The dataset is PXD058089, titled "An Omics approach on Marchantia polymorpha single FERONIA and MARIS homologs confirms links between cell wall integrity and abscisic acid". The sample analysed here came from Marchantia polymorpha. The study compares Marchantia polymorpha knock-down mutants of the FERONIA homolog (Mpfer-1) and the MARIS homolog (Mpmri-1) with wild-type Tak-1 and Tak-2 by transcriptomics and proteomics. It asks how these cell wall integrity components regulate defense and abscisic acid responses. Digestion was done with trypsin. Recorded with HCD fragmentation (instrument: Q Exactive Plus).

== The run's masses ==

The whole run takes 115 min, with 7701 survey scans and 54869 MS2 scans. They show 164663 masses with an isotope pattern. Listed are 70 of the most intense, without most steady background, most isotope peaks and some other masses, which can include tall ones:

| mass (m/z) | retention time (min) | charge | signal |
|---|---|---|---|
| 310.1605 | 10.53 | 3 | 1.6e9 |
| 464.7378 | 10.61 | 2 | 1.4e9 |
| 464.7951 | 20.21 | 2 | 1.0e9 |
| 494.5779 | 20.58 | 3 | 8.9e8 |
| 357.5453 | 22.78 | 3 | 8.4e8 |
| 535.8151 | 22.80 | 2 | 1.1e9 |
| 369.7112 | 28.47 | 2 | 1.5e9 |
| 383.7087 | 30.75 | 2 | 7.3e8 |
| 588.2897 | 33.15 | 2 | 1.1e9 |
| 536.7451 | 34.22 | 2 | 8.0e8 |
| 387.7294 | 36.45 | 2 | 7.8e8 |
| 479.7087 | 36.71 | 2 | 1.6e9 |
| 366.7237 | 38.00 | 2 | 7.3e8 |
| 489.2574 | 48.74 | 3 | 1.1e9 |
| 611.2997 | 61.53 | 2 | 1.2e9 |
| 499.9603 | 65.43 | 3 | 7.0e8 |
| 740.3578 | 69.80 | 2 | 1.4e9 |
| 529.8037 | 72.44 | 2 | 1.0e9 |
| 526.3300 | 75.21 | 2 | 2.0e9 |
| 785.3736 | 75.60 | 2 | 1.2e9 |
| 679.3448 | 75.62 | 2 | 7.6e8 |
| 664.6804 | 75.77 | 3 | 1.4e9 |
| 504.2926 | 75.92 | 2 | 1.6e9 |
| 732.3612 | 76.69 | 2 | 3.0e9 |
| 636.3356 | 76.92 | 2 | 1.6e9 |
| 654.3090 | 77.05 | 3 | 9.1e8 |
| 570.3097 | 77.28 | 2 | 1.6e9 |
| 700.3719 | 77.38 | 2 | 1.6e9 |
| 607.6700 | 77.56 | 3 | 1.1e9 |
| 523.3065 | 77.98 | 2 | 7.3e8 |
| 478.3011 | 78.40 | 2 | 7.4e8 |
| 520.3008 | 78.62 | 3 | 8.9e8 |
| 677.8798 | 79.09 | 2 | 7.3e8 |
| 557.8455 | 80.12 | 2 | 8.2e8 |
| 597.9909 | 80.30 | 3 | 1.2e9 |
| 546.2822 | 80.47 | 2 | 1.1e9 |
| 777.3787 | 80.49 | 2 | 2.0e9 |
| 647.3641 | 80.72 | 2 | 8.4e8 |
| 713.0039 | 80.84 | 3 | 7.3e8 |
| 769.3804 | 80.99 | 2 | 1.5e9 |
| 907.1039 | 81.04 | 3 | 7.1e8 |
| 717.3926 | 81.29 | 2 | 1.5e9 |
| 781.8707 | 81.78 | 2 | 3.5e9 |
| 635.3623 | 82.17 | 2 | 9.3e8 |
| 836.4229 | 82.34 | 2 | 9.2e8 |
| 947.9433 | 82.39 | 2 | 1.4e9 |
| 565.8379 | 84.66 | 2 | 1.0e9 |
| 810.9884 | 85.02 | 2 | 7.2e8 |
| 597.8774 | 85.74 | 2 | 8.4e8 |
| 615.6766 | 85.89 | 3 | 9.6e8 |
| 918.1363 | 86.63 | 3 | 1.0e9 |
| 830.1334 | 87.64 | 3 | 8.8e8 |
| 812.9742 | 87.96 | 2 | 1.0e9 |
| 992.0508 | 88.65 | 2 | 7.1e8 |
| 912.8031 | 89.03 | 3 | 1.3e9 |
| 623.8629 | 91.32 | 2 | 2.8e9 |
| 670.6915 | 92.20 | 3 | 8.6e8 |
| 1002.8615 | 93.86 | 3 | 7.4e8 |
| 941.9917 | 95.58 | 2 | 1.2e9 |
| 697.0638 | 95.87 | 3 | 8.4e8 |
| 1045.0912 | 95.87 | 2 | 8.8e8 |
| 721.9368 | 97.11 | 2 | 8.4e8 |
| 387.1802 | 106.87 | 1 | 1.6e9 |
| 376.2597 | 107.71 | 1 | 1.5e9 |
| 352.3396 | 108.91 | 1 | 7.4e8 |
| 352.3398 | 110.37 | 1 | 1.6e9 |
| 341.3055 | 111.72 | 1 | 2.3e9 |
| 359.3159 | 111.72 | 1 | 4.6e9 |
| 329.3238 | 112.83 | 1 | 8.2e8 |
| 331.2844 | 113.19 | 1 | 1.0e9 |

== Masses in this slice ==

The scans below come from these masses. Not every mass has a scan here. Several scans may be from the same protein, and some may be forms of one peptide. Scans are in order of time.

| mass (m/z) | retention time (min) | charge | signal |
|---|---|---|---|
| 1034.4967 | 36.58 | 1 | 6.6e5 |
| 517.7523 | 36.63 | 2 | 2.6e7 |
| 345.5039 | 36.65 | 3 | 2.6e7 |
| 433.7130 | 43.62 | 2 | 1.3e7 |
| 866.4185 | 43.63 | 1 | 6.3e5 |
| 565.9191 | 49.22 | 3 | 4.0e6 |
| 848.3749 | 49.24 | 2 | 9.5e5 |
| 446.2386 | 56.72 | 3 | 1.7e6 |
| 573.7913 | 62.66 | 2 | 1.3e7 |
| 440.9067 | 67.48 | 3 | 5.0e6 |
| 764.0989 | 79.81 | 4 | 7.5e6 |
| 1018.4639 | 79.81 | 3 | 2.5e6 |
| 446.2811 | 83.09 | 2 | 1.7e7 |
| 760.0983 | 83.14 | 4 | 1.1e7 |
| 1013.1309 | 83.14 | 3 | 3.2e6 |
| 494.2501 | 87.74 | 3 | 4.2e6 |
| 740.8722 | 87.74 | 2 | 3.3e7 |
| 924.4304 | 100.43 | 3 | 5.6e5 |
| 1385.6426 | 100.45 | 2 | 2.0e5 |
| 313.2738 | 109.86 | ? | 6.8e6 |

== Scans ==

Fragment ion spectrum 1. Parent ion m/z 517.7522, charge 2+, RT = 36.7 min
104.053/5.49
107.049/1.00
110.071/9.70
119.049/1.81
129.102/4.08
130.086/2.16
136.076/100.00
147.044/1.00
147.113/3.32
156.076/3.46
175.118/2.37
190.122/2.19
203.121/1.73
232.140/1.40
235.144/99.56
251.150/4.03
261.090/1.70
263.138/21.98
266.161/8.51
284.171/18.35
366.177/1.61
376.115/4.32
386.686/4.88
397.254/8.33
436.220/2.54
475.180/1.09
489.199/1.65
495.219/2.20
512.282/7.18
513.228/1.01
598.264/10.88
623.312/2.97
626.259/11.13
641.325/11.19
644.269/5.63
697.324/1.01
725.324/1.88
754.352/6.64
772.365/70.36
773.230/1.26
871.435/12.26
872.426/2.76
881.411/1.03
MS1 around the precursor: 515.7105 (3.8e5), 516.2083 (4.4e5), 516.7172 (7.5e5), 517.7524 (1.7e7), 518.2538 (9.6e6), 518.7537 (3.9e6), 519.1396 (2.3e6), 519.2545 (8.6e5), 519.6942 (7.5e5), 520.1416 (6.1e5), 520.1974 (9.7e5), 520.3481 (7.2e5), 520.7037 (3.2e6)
Peptide call: YVMEDLHK
Confidence: firm, 99%
Source protein: dihydroxy-acid dehydratase (AXG93_2482s1050, A0A176VD05)
What each peak is: 136.076 = immonium Y; 235.144 = a2; 772.365 = y6; 263.138 = b2; 284.171 = y2; 871.435 = y7; 641.325 = y5; 110.071 = immonium H; 266.161 = y2-18; 397.254 = y3; 512.282 = y4; 754.352 = y6-18; 104.053 = immonium M; 386.686 = y6^2; 376.115 = internal MED; 129.102 = y1-18; 251.150 = internal LH; 147.113 = y1; 623.312 = y5-18; 436.220 = y7^2; 495.219 = internal EDLH; 130.086 = y1-17; 261.090 = internal ME; 489.199 = internal MEDL; 366.177 = internal DLH

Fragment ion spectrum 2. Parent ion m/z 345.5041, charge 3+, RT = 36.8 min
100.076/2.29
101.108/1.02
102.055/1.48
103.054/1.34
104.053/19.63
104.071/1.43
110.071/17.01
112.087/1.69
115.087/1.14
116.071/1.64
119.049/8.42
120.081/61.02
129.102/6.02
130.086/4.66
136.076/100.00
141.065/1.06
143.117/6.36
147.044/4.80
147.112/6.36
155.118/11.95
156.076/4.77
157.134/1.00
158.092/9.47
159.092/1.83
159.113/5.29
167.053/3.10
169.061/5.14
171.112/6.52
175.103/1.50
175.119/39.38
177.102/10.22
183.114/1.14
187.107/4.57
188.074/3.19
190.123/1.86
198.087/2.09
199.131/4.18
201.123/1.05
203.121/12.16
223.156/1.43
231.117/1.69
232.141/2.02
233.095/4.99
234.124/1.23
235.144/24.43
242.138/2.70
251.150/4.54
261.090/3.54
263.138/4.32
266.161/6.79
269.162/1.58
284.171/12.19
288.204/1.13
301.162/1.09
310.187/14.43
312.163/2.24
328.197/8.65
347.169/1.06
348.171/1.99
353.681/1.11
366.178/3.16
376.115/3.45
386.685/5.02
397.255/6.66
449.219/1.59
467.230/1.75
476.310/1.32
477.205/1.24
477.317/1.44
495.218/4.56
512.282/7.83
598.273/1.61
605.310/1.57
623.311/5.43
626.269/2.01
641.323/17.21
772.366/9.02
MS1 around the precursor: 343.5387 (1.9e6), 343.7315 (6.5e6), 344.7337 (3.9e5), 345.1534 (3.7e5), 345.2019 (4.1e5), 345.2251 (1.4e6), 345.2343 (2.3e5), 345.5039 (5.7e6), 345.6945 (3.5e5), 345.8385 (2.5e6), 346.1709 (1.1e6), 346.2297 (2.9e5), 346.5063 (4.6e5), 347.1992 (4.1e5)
The same neutral mass as scan 1, at another charge and at about the same time. The peaks in common include that scan's b2, y1, y2, y3, y4, y5, y6 and y6^2.
Peptide call: YVMEDLHK
Confidence: firm, 99%
Source protein: dihydroxy-acid dehydratase (AXG93_2482s1050, A0A176VD05)
What each peak is: 136.076 = immonium Y; 235.144 = a2; 104.053 = immonium M; 641.323 = y5; 110.071 = immonium H; 284.171 = y2; 203.121 = internal VM-28; 772.366 = y6; 512.282 = y4; 266.161 = y2-18; 397.255 = y3; 147.112 = y1; 129.102 = y1-18; 623.311 = y5-18; 386.685 = y6^2; 233.095 = internal ME-28; 130.086 = y1-17; 495.218 = internal EDLH; 251.150 = internal LH; 263.138 = b2; 199.131 = y3^2; 261.090 = internal ME; 376.115 = internal MED; 366.178 = internal DLH; 312.163 = y5-18^2; 231.117 = internal VM; 102.055 = immonium E; 223.156 = internal LH-28; 101.108 = immonium K

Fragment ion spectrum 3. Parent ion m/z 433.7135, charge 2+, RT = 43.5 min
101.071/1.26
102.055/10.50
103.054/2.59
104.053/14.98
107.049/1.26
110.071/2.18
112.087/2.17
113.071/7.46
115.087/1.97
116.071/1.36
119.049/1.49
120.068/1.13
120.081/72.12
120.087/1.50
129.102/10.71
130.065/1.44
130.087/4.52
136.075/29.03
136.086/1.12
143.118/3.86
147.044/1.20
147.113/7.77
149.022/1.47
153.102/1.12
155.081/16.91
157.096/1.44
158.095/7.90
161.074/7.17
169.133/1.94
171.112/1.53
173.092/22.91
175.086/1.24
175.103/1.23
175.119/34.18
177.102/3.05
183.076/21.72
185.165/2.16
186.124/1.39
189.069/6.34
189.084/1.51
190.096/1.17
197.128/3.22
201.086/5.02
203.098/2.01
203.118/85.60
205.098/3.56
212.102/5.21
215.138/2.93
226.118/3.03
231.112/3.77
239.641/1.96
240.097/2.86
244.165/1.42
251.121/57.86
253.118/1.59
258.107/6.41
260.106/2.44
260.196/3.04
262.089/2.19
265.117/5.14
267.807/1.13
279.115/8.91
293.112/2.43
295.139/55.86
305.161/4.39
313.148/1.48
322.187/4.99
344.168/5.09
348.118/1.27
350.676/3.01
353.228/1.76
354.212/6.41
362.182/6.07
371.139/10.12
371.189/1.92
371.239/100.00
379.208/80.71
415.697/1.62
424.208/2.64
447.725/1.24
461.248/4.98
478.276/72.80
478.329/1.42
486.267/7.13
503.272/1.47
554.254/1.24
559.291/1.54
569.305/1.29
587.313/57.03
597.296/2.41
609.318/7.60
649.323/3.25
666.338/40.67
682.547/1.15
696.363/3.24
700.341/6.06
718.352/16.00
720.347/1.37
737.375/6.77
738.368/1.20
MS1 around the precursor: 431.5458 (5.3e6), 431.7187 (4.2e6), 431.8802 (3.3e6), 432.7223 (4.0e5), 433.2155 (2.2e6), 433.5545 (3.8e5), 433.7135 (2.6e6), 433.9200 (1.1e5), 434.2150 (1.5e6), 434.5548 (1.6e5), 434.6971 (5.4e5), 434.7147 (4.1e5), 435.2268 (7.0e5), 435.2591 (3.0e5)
Peptide call: EAGMVGFR
Confidence: firm, 99%
Source protein: dihydroxy-acid dehydratase (AXG93_2482s1050, A0A176VD05)
What each peak is: 379.208 = y3; 478.276 = y4; 120.081 = immonium F; 666.338 = y6; 175.119 = y1; 173.092 = a2; 183.076 = b2-18; 104.053 = immonium M; 129.102 = internal VG-28; 102.055 = a1; 371.139 = b4-18; 158.095 = y1-17; 609.318 = y5; 161.074 = internal GM-28; 737.375 = y7; 258.107 = b3; 189.069 = internal GM; 362.182 = y3-17; 201.086 = b2; 322.187 = y2; 461.248 = y4-17; 305.161 = y5^2; 205.098 = internal GF; 177.102 = internal GF-28; 240.097 = b3-18; 260.106 = internal AGM; 112.087 = immonium R-17; 239.641 = y4^2; 157.096 = internal VG; 720.347 = y7-17

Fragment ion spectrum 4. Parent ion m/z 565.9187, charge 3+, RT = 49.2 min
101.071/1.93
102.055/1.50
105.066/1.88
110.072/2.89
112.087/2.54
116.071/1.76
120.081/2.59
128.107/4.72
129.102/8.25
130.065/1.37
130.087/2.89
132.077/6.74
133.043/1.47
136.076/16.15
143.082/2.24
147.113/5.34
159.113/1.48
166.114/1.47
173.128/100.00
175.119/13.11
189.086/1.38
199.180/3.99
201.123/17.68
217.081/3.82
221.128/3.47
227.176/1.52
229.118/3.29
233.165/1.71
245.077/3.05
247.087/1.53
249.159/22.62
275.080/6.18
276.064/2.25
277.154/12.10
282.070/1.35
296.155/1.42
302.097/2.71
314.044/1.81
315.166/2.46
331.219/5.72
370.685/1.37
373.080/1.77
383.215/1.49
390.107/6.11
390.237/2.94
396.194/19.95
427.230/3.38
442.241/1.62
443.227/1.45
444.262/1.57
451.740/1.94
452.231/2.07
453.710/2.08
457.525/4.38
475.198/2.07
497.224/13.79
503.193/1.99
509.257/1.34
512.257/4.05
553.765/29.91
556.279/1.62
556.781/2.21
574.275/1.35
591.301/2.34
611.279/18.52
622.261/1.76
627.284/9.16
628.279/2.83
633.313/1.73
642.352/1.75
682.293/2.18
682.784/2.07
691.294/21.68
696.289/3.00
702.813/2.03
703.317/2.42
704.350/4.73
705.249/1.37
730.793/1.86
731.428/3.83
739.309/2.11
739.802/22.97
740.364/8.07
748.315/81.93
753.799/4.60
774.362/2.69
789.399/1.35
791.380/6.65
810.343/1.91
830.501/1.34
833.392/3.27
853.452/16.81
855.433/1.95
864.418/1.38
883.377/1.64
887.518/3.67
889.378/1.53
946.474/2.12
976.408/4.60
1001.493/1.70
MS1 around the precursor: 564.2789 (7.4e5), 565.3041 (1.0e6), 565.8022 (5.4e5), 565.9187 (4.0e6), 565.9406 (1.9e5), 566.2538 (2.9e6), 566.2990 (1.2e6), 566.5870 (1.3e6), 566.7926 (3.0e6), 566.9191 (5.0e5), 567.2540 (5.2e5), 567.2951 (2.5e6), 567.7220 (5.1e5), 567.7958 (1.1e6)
Peptide call: SINC[Carbamidomethyl]DISDAEMERR
Confidence: firm, 99%
Source protein: dihydroxy-acid dehydratase (AXG93_2482s1050, A0A176VD05)
What each peak is: 173.128 = a2; 748.315 = y12^2; 553.765 = y9^2; 739.802 = y12-17^2; 691.294 = y11^2; 396.194 = y6^2; 611.279 = y10^2; 201.123 = b2; 497.224 = y8^2; 175.119 = y1; 791.380 = y6; 275.080 = internal NC[Carbamidomethyl]; 390.107 = internal NC[Carbamidomethyl]D; 331.219 = y2; 976.408 = b9; 229.118 = internal DI; 774.362 = y6-17; 112.087 = immonium R-17; 315.166 = b3; 591.301 = y4; 276.064 = internal C[Carbamidomethyl]D; 682.293 = y11-18^2; 739.309 = y12-18^2; 453.710 = y7^2; 475.198 = b4; 682.784 = y11-17^2; 503.193 = internal INC[Carbamidomethyl]D; 247.087 = internal NC[Carbamidomethyl]-28; 889.378 = y7-17; 102.055 = immonium E; 166.114 = y2^2; 133.043 = immonium C(cam); 296.155 = y4^2; 574.275 = y4-17
Further peaks fit a co-eluting peptide: VSLEAC[Carbamidomethyl]VQAR [z=2] - 633.313 = y5; 704.350 = y6; 833.392 = y7; 946.474 = y8

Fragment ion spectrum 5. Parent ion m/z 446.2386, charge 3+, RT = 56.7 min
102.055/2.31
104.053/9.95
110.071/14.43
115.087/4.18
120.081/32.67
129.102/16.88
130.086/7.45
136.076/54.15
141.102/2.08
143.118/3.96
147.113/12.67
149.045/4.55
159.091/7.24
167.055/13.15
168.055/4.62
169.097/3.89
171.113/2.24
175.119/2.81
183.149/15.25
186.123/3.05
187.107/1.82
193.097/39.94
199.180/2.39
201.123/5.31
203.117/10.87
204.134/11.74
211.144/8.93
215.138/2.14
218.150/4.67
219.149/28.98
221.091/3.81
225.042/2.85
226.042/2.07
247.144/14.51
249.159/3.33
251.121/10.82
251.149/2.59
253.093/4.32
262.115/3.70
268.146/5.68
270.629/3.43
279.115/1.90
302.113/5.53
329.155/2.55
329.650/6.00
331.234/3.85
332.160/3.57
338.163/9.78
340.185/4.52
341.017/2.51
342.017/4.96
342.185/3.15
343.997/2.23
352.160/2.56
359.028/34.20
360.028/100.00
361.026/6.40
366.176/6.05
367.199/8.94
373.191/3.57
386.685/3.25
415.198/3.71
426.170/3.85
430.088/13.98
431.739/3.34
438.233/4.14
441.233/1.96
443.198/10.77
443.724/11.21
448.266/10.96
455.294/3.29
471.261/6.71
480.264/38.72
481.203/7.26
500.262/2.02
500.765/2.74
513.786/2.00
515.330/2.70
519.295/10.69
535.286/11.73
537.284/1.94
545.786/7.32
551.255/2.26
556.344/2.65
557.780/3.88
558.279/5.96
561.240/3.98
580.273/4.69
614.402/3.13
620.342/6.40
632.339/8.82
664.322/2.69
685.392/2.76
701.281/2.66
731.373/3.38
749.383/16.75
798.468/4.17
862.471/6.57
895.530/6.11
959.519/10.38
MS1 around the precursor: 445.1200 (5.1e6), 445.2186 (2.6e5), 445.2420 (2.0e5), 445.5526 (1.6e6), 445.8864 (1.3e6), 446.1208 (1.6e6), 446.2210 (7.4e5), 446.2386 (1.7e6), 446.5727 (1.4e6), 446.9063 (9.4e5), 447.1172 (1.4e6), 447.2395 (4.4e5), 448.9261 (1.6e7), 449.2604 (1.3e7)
Peptide call: VFMPLETPM[Oxidation]KK
Confidence: firm, 99%
Source protein: dihydroxy-acid dehydratase (AXG93_2482s1050, A0A176VD05)
What each peak is: 480.264 = y8^2; 120.081 = immonium F; 219.149 = a2; 129.102 = y1-18; 749.383 = y6; 247.144 = b2; 147.113 = y1; 448.266 = y8-64^2; 519.295 = y4; 959.519 = y8; 104.053 = immonium M; 130.086 = y1-17; 545.786 = y9^2; 471.261 = y8-18^2; 862.471 = y7; 620.342 = y5; 895.530 = y8-64; 340.185 = internal PLE; 798.468 = y7-64; 373.191 = internal PM[Oxidation]K; 731.373 = y6-18; 431.739 = y7^2; 455.294 = y4-64; 342.185 = internal MPL; 556.344 = y5-64; 102.055 = immonium E; 513.786 = y9-64^2; 441.233 = internal PLET

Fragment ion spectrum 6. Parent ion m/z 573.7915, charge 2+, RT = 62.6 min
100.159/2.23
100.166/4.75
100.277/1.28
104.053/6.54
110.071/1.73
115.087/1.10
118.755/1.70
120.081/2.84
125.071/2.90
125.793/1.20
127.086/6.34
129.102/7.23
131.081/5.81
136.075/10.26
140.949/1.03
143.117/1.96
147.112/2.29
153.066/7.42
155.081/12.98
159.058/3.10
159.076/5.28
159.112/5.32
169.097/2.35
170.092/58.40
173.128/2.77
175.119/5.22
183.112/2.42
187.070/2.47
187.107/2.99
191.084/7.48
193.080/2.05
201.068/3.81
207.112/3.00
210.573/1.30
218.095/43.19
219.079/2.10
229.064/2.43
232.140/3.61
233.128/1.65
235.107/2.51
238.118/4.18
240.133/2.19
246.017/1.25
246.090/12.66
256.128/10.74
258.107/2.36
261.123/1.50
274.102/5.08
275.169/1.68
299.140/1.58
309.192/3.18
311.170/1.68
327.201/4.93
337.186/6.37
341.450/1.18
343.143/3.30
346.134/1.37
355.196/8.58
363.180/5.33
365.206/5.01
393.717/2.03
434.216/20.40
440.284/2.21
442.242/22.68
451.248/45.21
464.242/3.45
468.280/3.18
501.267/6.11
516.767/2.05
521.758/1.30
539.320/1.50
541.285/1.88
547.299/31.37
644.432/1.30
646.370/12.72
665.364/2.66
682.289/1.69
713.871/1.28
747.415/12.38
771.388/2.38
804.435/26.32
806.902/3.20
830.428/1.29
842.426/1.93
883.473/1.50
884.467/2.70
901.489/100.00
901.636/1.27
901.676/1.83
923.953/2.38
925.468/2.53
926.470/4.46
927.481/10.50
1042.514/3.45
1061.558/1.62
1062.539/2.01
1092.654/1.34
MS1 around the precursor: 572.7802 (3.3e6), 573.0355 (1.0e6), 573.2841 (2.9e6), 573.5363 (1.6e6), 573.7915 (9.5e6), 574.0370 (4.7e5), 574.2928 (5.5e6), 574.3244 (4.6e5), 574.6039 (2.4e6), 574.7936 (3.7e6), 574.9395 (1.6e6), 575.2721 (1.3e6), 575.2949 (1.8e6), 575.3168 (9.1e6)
Peptide call: NMPGTVIAMGR
Confidence: firm, 99%
Source protein: dihydroxy-acid dehydratase (AXG93_2482s1050, A0A176VD05)
What each peak is: 901.489 = y9; 451.248 = y9^2; 218.095 = a2; 547.299 = y5; 804.435 = y8; 442.242 = y9-18^2; 434.216 = y4; 155.081 = internal PG; 646.370 = y6; 246.090 = b2; 747.415 = y7; 256.128 = internal PGT; 355.196 = internal PGTV; 104.053 = immonium M; 127.086 = internal PG-28; 131.081 = internal GT-28; 363.180 = y3; 159.076 = internal GT; 175.119 = y1; 365.206 = y7-18^2; 238.118 = internal PGT-18; 232.140 = y2; 343.143 = b3; 468.280 = internal PGTVI; 884.467 = y9-17; 229.064 = b2-17; 516.767 = y10^2; 393.717 = y8-18^2; 883.473 = y9-18; 539.320 = internal PGTVIA

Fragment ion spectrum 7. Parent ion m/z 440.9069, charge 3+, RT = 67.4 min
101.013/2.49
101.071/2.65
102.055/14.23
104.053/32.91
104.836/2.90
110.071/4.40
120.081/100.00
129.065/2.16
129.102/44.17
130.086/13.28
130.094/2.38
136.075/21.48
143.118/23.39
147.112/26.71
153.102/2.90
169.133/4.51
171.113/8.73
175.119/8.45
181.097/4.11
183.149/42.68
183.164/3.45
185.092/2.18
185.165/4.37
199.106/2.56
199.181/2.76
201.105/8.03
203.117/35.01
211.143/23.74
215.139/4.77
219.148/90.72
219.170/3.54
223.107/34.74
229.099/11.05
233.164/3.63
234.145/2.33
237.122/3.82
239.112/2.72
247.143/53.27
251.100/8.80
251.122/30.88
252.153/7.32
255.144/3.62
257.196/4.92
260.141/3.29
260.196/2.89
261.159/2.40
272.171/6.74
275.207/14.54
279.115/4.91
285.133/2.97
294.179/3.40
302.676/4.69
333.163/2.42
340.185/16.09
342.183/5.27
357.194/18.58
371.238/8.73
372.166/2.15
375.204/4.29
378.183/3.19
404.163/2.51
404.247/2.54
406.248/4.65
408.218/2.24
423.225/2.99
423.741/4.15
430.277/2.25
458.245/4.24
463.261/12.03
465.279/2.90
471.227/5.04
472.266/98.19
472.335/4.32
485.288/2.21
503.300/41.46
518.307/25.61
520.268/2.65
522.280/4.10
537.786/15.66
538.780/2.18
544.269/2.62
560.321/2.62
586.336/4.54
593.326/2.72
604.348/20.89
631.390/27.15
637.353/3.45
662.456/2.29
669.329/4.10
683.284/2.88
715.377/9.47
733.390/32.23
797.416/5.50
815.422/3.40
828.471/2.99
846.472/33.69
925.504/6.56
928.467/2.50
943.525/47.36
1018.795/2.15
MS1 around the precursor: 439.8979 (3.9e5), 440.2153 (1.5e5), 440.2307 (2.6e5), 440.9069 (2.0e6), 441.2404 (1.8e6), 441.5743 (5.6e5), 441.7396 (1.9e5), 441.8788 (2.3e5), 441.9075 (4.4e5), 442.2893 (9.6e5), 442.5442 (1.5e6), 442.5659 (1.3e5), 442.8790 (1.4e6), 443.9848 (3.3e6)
Against scan 5, this peptide measures about 16.00 Da lighter. Recurring here: that scan's b2 and y1. Moved by the same mass, divided by the ion's charge: scan 5's y4 to 503.300, y5 to 604.348, y6 to 733.390, y7 to 846.472, y7^2 to 423.741.
Peptide call: VFMPLETPMKK
Confidence: firm, 99%
Source protein: dihydroxy-acid dehydratase (AXG93_2482s1050, A0A176VD05)
What each peak is: 120.081 = immonium F; 472.266 = y8^2; 219.148 = a2; 247.143 = b2; 943.525 = y8; 129.102 = y1-18; 183.149 = internal PL-28; 503.300 = y4; 846.472 = y7; 104.053 = immonium M; 733.390 = y6; 251.122 = internal FM-28; 147.112 = y1; 211.143 = internal PL; 604.348 = y5; 357.194 = internal PMK; 340.185 = internal PLE; 537.786 = y9^2; 275.207 = y2; 102.055 = immonium E; 130.086 = y1-17; 463.261 = y8-18^2; 229.099 = internal MP; 715.377 = y6-18; 171.113 = internal TP-28; 201.105 = internal MP-28; 252.153 = y4^2; 342.183 = internal MPL; 471.227 = internal MPLE; 257.196 = y2-18; 279.115 = internal FM; 302.676 = y5^2; 406.248 = y3; 586.336 = y5-18; 458.245 = internal TPMK; 423.741 = y7^2; 181.097 = internal TP-18; 669.329 = internal PLETPM; 260.141 = internal MK; 378.183 = b3; 199.106 = internal TP; 485.288 = y4-18

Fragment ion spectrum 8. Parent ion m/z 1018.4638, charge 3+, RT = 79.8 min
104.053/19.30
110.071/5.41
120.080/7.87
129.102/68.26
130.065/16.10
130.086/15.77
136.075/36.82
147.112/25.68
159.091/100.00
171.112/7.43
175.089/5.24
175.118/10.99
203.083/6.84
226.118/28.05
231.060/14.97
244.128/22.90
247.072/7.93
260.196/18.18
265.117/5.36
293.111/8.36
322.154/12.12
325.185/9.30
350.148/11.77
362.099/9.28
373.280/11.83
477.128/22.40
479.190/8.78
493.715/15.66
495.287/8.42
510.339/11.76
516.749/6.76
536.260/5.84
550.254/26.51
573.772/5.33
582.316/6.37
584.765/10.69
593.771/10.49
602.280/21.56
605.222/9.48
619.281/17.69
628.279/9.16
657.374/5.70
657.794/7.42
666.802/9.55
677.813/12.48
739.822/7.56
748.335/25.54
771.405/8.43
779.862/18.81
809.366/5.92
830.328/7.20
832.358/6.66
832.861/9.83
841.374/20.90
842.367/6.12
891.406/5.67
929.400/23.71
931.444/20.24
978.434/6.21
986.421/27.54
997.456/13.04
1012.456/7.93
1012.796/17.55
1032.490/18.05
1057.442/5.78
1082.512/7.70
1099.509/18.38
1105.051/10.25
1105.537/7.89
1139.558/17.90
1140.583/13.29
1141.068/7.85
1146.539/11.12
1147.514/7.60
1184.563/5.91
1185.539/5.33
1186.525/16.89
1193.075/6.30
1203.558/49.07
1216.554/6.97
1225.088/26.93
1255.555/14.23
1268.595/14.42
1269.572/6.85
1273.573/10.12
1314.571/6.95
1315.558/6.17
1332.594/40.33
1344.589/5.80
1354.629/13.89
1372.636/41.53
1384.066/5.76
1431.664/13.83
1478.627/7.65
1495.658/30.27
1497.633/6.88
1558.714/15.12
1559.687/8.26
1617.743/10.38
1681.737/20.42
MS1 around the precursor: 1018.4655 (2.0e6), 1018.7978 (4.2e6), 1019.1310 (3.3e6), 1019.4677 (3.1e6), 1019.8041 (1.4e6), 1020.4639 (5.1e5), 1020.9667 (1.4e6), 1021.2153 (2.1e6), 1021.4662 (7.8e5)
Peptide call: DDMDKPQVGISSVWYEGNTC[Carbamidomethyl]NM[Oxidation]HLLK
Confidence: firm, 99%
Source protein: dihydroxy-acid dehydratase (AXG93_2482s1050, A0A176VD05)
What each peak is: 159.091 = immonium W; 129.102 = y1-18; 1203.558 = y10; 1372.636 = b13; 1332.594 = y11; 136.075 = immonium Y; 1495.658 = y12; 226.118 = internal PQ; 986.421 = b9; 1225.088 = y21^2; 550.254 = b10^2; 147.112 = y1; 748.335 = y12^2; 929.400 = b8; 244.128 = internal DK; 477.128 = b4; 602.280 = y10^2; 841.374 = y13^2; 1681.737 = y13; 931.444 = y7; 104.053 = immonium M; 779.862 = b14^2; 1099.509 = b10; 260.196 = y2; 1032.490 = y8; 1139.558 = y10-64; 1012.796 = precursor-17^3; 1186.525 = b11; 130.086 = y1-17; 493.715 = b9^2; 1558.714 = b14; 231.060 = b2; 1268.595 = y11-64; 1255.555 = b12-18; 1354.629 = b13-18; 1431.664 = y12-64; 677.813 = b13-18^2; 322.154 = internal WY-28; 373.280 = y3; 350.148 = internal WY; 510.339 = y4; 1146.539 = y9; 584.765 = b11-18^2; 593.771 = b11^2; 1617.743 = y13-64; 1273.573 = b12; 832.861 = y13-17^2; 666.802 = y11^2; 605.222 = b5; 325.185 = internal PQV; 362.099 = b3; 628.279 = b12-18^2; 479.190 = internal WYE; 495.287 = internal PQVGI; 293.111 = internal YE; 247.072 = internal DM; 1012.456 = precursor-18^3; 1478.627 = y12-17; 739.822 = y12-17^2; 171.112 = internal GI; 657.794 = y11-18^2; 830.328 = b7; 1216.554 = y21-17^2; 516.749 = y8^2; 832.358 = y13-18^2; 1193.075 = y21-64^2; 1315.558 = y11-17; 657.374 = y5; 110.071 = immonium H; 265.117 = internal YE-28; 573.772 = y9^2; 1185.539 = y10-18

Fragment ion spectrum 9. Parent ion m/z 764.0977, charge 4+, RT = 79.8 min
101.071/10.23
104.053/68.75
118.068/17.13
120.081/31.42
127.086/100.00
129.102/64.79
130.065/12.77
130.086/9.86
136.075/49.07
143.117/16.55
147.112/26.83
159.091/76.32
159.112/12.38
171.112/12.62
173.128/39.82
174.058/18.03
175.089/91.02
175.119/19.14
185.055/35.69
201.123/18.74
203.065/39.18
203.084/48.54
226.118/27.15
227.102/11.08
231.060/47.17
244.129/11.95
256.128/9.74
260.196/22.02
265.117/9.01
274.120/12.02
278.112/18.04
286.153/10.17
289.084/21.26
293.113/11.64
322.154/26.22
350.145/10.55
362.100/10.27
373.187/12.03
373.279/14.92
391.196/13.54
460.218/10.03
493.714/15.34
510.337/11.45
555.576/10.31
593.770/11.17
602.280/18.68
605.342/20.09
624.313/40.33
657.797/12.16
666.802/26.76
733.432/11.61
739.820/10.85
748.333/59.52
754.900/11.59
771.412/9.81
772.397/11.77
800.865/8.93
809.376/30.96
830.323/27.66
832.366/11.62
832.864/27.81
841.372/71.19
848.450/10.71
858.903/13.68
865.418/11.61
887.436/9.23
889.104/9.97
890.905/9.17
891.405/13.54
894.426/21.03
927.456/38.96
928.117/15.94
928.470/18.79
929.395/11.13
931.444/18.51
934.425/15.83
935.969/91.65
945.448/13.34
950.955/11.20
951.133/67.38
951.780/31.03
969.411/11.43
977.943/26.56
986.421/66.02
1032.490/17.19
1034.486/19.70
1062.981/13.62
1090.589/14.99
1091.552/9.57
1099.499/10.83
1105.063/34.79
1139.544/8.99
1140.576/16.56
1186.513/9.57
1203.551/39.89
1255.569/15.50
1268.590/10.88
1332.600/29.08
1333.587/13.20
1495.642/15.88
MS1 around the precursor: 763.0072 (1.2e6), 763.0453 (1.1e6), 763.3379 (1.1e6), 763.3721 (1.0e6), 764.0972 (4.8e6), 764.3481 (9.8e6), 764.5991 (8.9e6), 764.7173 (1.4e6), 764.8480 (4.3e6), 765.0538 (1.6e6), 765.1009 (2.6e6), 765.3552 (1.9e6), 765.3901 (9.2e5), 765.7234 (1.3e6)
The same neutral mass as scan 8, at another charge and at about the same time. Recurring here: scan 8's y8, y10, y10^2, y11, y11^2, y12, y12^2 and y13^2.
Peptide call: DDMDKPQVGISSVWYEGNTC[Carbamidomethyl]NM[Oxidation]HLLK
Confidence: firm, 99%
Source protein: dihydroxy-acid dehydratase (AXG93_2482s1050, A0A176VD05)
What each peak is: 159.091 = immonium W; 841.372 = y13^2; 104.053 = immonium M; 986.421 = b9; 129.102 = y1-18; 748.333 = y12^2; 136.075 = immonium Y; 231.060 = b2; 1203.551 = y10; 173.128 = internal IS-28; 203.065 = a2; 809.376 = y13-64^2; 1332.600 = y11; 832.864 = y13-17^2; 830.323 = b7; 226.118 = internal PQ; 147.112 = y1; 666.802 = y11^2; 977.943 = y16^2; 322.154 = internal WY-28; 260.196 = y2; 1034.486 = y17^2; 201.123 = internal IS; 602.280 = y10^2; 931.444 = y7; 1032.490 = y8; 143.117 = internal GI-28; 1495.642 = y12; 934.425 = y15^2; 1255.569 = b12-18; 493.714 = b9^2; 373.279 = y3; 858.903 = y14-64^2; 1062.981 = y18^2; 891.405 = y14^2 13C; 171.112 = internal GI; 657.797 = y11-18^2; 373.187 = internal SVW; 244.129 = internal DK; 293.113 = internal YE; 832.366 = y13-18^2; 510.337 = y4; 593.770 = b11^2; 929.395 = b8; 1268.590 = y11-64; 739.820 = y12-17^2; 1099.499 = b10; 350.145 = internal WY; 362.100 = b3; 101.071 = immonium Q; 286.153 = internal VW; 460.218 = internal SSVW; 130.086 = y1-17; 771.412 = y6; 1186.513 = y10-17; 890.905 = y14^2; 265.117 = internal YE-28

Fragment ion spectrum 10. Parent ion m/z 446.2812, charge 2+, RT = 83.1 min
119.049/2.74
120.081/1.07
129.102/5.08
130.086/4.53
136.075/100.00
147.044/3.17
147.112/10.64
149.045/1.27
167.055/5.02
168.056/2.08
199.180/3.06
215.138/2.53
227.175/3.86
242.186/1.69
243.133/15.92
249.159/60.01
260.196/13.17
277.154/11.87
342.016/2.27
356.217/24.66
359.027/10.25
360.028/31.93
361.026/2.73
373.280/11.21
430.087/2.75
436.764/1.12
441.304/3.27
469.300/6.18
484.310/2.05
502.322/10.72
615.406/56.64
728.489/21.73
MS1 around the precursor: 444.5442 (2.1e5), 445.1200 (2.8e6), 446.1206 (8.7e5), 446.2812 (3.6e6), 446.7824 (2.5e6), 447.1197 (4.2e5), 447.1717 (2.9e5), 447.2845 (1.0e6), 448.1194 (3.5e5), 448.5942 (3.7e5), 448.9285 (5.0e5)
Peptide call: YLLELLK
Confidence: fair, 65%
Not ruled out: YILELLK, speculative, 30%
Leucine and isoleucine cannot be told apart here.
Source protein: dihydroxy-acid dehydratase (AXG93_2482s1050, A0A176VD05)
What each peak is (top candidate): 136.075 = immonium Y; 249.159 = a2; 615.406 = y5; 356.217 = internal LLE; 728.489 = y6; 243.133 = internal LE; 260.196 = y2; 277.154 = b2; 373.280 = y3; 502.322 = y4; 147.112 = y1; 469.300 = internal LLEL; 129.102 = y1-18; 130.086 = y1-17; 227.175 = internal LL; 199.180 = internal LL-28; 215.138 = internal LE-28; 484.310 = y4-18; 242.186 = y2-18

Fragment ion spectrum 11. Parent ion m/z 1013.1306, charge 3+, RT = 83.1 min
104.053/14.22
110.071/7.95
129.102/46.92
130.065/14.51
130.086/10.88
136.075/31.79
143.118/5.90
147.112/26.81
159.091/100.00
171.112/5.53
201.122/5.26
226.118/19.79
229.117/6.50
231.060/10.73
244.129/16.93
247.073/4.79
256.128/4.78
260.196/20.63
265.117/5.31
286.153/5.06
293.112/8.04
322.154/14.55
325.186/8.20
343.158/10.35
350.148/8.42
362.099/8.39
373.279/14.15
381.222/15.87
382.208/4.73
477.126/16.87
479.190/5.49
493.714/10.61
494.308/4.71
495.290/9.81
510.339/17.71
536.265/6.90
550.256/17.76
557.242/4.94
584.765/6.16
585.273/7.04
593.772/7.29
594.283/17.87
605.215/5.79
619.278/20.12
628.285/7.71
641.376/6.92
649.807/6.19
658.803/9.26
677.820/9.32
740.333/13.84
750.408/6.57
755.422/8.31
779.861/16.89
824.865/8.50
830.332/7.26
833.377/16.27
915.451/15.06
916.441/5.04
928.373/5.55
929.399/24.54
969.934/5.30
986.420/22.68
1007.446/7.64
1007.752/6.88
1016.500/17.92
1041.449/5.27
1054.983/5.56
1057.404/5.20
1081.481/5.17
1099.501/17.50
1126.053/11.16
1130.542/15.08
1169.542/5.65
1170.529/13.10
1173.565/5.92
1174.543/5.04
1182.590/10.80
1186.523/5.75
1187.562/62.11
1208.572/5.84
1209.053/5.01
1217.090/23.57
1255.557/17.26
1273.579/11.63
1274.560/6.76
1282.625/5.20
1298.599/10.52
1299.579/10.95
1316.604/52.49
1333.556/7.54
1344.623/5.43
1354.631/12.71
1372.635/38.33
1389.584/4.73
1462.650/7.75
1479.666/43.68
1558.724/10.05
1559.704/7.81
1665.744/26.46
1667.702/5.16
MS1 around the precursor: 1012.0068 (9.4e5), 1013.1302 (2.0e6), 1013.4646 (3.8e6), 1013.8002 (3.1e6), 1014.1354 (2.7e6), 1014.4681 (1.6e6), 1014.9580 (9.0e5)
Against scan 9, the neutral mass is about 15.99 Da lighter. Recurring here: scan 9's b9, b9^2, b10, b11^2, y1, y2, y3 and y4. Shifted by that mass, divided by the ion's charge: that scan's y6 to 755.422, y7 to 915.451, y8 to 1016.500, y10 to 1187.562, y10^2 to 594.283.
Peptide call: DDMDKPQVGISSVWYEGNTC[Carbamidomethyl]NMHLLK
Confidence: firm, 99%
Source protein: dihydroxy-acid dehydratase (AXG93_2482s1050, A0A176VD05)
What each peak is: 159.091 = immonium W; 1187.562 = y10; 1316.604 = y11; 129.102 = y1-18; 1479.666 = y12; 1372.635 = b13; 136.075 = immonium Y; 147.112 = y1; 1665.744 = y13; 929.399 = b8; 1217.090 = y21^2; 986.420 = b9; 260.196 = y2; 226.118 = internal PQ; 1016.500 = y8; 594.283 = y10^2; 550.256 = b10^2; 510.339 = y4; 1099.501 = b10; 1255.557 = b12-18; 244.129 = internal DK; 779.861 = b14^2; 477.126 = b4; 833.377 = y13^2; 1130.542 = y9; 915.451 = y7; 322.154 = internal WY-28; 104.053 = immonium M; 373.279 = y3; 740.333 = y12^2; 1170.529 = y10-17; 1354.631 = b13-18; 1273.579 = b12; 1299.579 = y11-17; 130.086 = y1-17; 231.060 = b2; 493.714 = b9^2; 1298.599 = y11-18; 1558.724 = b14; 495.290 = internal PQVGI; 677.820 = b13-18^2; 658.803 = y11^2; 824.865 = y13-17^2; 350.148 = internal WY; 362.099 = b3; 755.422 = y6; 325.186 = internal PQV; 293.112 = internal YE; 110.071 = immonium H; 1462.650 = y12-17; 628.285 = b12-18^2; 1007.446 = precursor-17^3; 593.772 = b11^2; 830.332 = b7; 585.273 = b11-18^2 13C; 641.376 = y5; 584.765 = b11-18^2; 143.118 = internal GI-28; 1208.572 = y21-17^2; 605.215 = b5; 1169.542 = y10-18; 171.112 = internal GI; 479.190 = internal WYE; 265.117 = internal YE-28; 969.934 = y16^2; 201.122 = internal IS; 286.153 = internal VW; 247.073 = internal DM; 382.208 = internal PQVG; 1389.584 = b24^2

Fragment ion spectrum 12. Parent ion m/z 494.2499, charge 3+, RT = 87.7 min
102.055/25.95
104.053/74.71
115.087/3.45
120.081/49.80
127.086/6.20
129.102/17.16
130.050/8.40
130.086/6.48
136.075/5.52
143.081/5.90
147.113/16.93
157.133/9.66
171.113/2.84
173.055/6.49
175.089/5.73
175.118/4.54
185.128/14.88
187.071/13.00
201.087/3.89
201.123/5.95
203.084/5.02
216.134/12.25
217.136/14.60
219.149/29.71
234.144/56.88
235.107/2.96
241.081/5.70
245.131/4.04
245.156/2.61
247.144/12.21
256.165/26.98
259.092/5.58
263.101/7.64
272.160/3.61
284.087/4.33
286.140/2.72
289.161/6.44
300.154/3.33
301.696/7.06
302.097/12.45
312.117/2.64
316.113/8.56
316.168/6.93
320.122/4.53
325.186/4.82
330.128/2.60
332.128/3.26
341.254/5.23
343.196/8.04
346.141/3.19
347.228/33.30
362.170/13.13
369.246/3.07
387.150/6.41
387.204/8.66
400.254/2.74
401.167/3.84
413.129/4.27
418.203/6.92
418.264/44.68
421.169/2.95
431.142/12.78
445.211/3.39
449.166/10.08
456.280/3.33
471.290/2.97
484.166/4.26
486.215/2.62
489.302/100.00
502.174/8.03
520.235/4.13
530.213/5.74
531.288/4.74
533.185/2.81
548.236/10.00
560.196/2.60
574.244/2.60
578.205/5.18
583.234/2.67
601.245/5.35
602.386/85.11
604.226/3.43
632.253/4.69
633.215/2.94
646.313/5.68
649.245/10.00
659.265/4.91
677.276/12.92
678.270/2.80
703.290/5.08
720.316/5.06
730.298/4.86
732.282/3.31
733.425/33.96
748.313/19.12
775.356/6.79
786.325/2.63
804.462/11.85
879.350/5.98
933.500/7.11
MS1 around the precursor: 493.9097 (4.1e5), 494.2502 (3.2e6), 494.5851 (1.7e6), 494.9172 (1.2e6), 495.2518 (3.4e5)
Peptide call: VFDGEEAMLAALSK
Confidence: firm, 99%
Source protein: dihydroxy-acid dehydratase (AXG93_2482s1050, A0A176VD05)
What each peak is: 489.302 = y5; 602.386 = y6; 104.053 = immonium M; 234.144 = y2; 120.081 = immonium F; 418.264 = y4; 733.425 = y7; 347.228 = y3; 219.149 = a2; 256.165 = internal LAA; 102.055 = immonium E; 748.313 = b7; 129.102 = y1-18; 147.113 = y1; 185.128 = internal LA; 217.136 = internal ML-28; 362.170 = b3; 187.071 = internal GE; 677.276 = b6; 431.142 = internal DGEE; 302.097 = internal DGE; 216.134 = y2-18; 247.144 = b2; 804.462 = y8; 449.166 = internal FDGE; 548.236 = b5; 157.133 = internal LA-28; 387.204 = internal AMLA; 316.113 = internal GEE; 343.196 = internal AALS; 263.101 = internal FD; 933.500 = y9; 301.696 = y6^2; 316.168 = internal AML; 173.055 = internal DG; 130.086 = y1-17; 387.150 = internal GEEA; 879.350 = b8; 201.123 = y4-17^2; 143.081 = internal AA; 175.089 = internal AM-28; 241.081 = internal EE-18; 259.092 = internal EE; 720.316 = a7; 203.084 = internal AM; 659.265 = b6-18; 730.298 = b7-18; 320.122 = internal FDG; 284.087 = internal DGE-18; 520.235 = a5; 245.131 = internal ML; 201.087 = internal EA; 272.160 = internal ALS; 115.087 = internal AA-28; 445.211 = internal EAML; 332.128 = internal EAM; 369.246 = internal LAAL; 471.290 = y5-18; 235.107 = internal FD-28; 400.254 = y4-18; 312.117 = internal EEA-18; 245.156 = y5^2; 330.128 = internal EEA

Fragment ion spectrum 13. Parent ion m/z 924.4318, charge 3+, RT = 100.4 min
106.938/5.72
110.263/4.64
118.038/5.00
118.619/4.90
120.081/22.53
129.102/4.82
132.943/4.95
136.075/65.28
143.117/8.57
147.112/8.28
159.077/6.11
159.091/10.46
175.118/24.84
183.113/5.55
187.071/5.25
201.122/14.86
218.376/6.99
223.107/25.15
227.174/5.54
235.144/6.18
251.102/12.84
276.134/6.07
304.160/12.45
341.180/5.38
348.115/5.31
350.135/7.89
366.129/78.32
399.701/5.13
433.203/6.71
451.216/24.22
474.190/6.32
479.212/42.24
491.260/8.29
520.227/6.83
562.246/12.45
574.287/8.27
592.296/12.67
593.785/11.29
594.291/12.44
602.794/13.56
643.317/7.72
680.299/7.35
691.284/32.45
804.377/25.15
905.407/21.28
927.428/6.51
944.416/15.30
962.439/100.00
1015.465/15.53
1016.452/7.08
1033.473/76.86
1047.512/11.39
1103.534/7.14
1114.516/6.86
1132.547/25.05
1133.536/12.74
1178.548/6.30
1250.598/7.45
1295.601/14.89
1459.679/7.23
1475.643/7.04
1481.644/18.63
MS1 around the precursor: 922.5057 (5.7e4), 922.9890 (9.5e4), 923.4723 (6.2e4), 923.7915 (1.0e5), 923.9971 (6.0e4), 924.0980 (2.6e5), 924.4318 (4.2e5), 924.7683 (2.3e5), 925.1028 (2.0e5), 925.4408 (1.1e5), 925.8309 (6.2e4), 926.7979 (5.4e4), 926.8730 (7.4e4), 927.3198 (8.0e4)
Peptide call: SYDIISAFQTYGEYVAGTLEEEER via the M+1 peak
Confidence: firm, 99%
Source protein: dihydroxy-acid dehydratase (AXG93_2482s1050, A0A176VD05)
What each peak is: 962.439 = y8; 366.129 = b3; 1033.473 = y9; 136.075 = immonium Y; 479.212 = b4; 691.284 = y5; 223.107 = a2; 804.377 = y6; 1132.547 = y10; 175.118 = y1; 451.216 = a4; 120.081 = immonium F; 905.407 = y7; 1015.465 = y9-18; 944.416 = y8-18; 1295.601 = y11; 201.122 = internal IS; 251.102 = b2; 592.296 = b5; 304.160 = y2; 562.246 = y4; 574.287 = b5-18; 350.135 = internal YGE; 1016.452 = y9-17; 1475.643 = b13; 433.203 = y3; 159.077 = internal SA; 276.134 = internal FQ; 183.113 = internal IS-18; 227.174 = internal II; 348.115 = b3-18; 187.071 = internal GE

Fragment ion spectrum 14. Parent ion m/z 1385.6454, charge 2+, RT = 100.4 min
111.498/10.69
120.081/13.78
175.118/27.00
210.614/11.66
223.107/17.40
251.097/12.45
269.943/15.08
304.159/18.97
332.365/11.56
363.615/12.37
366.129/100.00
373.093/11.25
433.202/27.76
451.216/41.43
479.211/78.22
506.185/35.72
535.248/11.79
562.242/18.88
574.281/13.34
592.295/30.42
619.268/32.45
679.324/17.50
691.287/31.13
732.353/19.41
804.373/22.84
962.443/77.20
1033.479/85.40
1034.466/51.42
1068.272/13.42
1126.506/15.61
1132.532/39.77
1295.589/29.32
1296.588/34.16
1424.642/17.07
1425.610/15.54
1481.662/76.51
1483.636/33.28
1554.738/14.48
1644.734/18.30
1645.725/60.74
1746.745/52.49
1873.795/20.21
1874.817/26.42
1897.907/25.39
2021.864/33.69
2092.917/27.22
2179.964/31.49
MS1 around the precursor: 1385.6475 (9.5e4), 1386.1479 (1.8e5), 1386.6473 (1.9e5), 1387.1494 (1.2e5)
Peptide call: SYDIISAFQTYGEYVAGTLEEEER
Confidence: firm, 99%
Source protein: dihydroxy-acid dehydratase (AXG93_2482s1050, A0A176VD05)
What each peak is: 366.129 = b3; 1033.479 = y9; 479.211 = b4; 962.443 = y8; 1481.662 = y13; 451.216 = a4; 1132.532 = y10; 1296.588 = y11 13C; 691.287 = y5; 592.295 = b5; 1295.589 = y11; 433.202 = y3; 175.118 = y1; 804.373 = y6; 732.353 = b7-18; 304.159 = y2; 562.242 = y4; 1644.734 = y14; 679.324 = b6; 223.107 = a2; 1424.642 = y12; 120.081 = immonium F; 574.281 = b5-18; 251.097 = b2

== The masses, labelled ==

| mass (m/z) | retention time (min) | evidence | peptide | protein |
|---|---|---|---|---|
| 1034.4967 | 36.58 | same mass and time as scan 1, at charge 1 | YVMEDLHK | dihydroxy-acid dehydratase (A0A176VD05) |
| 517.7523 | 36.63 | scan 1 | YVMEDLHK | dihydroxy-acid dehydratase (A0A176VD05) |
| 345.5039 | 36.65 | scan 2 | YVMEDLHK | dihydroxy-acid dehydratase (A0A176VD05) |
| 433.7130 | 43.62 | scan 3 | EAGMVGFR | dihydroxy-acid dehydratase (A0A176VD05) |
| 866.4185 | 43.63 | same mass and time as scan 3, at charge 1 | EAGMVGFR | dihydroxy-acid dehydratase (A0A176VD05) |
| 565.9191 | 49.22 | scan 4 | SINC[Carbamidomethyl]DISDAEMERR | dihydroxy-acid dehydratase (A0A176VD05) |
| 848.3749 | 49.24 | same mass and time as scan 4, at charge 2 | SINC[Carbamidomethyl]DISDAEMERR | dihydroxy-acid dehydratase (A0A176VD05) |
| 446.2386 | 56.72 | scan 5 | VFMPLETPM[Oxidation]KK | dihydroxy-acid dehydratase (A0A176VD05) |
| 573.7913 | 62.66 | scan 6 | NMPGTVIAMGR | dihydroxy-acid dehydratase (A0A176VD05) |
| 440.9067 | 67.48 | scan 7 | VFMPLETPMKK | dihydroxy-acid dehydratase (A0A176VD05) |
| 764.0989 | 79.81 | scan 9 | DDMDKPQVGISSVWYEGNTC[Carbamidomethyl]NM[Oxidation]HLLK | dihydroxy-acid dehydratase (A0A176VD05) |
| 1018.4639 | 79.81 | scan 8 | DDMDKPQVGISSVWYEGNTC[Carbamidomethyl]NM[Oxidation]HLLK | dihydroxy-acid dehydratase (A0A176VD05) |
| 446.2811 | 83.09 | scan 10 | YLLELLK (I or L uncertain) | dihydroxy-acid dehydratase (A0A176VD05) |
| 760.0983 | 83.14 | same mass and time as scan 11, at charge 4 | DDMDKPQVGISSVWYEGNTC[Carbamidomethyl]NMHLLK | dihydroxy-acid dehydratase (A0A176VD05) |
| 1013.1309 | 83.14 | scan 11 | DDMDKPQVGISSVWYEGNTC[Carbamidomethyl]NMHLLK | dihydroxy-acid dehydratase (A0A176VD05) |
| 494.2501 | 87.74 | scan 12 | VFDGEEAMLAALSK | dihydroxy-acid dehydratase (A0A176VD05) |
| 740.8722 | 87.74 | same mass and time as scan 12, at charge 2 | VFDGEEAMLAALSK | dihydroxy-acid dehydratase (A0A176VD05) |
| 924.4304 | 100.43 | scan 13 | SYDIISAFQTYGEYVAGTLEEEER via the M+1 peak | dihydroxy-acid dehydratase (A0A176VD05) |
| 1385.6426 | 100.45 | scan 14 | SYDIISAFQTYGEYVAGTLEEEER | dihydroxy-acid dehydratase (A0A176VD05) |
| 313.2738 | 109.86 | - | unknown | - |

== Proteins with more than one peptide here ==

- Scans 1, 2, 3, 4, 5, 6, 7, 8, 9, 10, 11, 12, 13 and 14: 9 peptides of dihydroxy-acid dehydratase (AXG93_2482s1050, A0A176VD05). These scans cover residues 222-247, 258-265, 317-327, 349-372, 429-435, 504-511, 556-566, 600-613 and 702-715 of its 749 residues.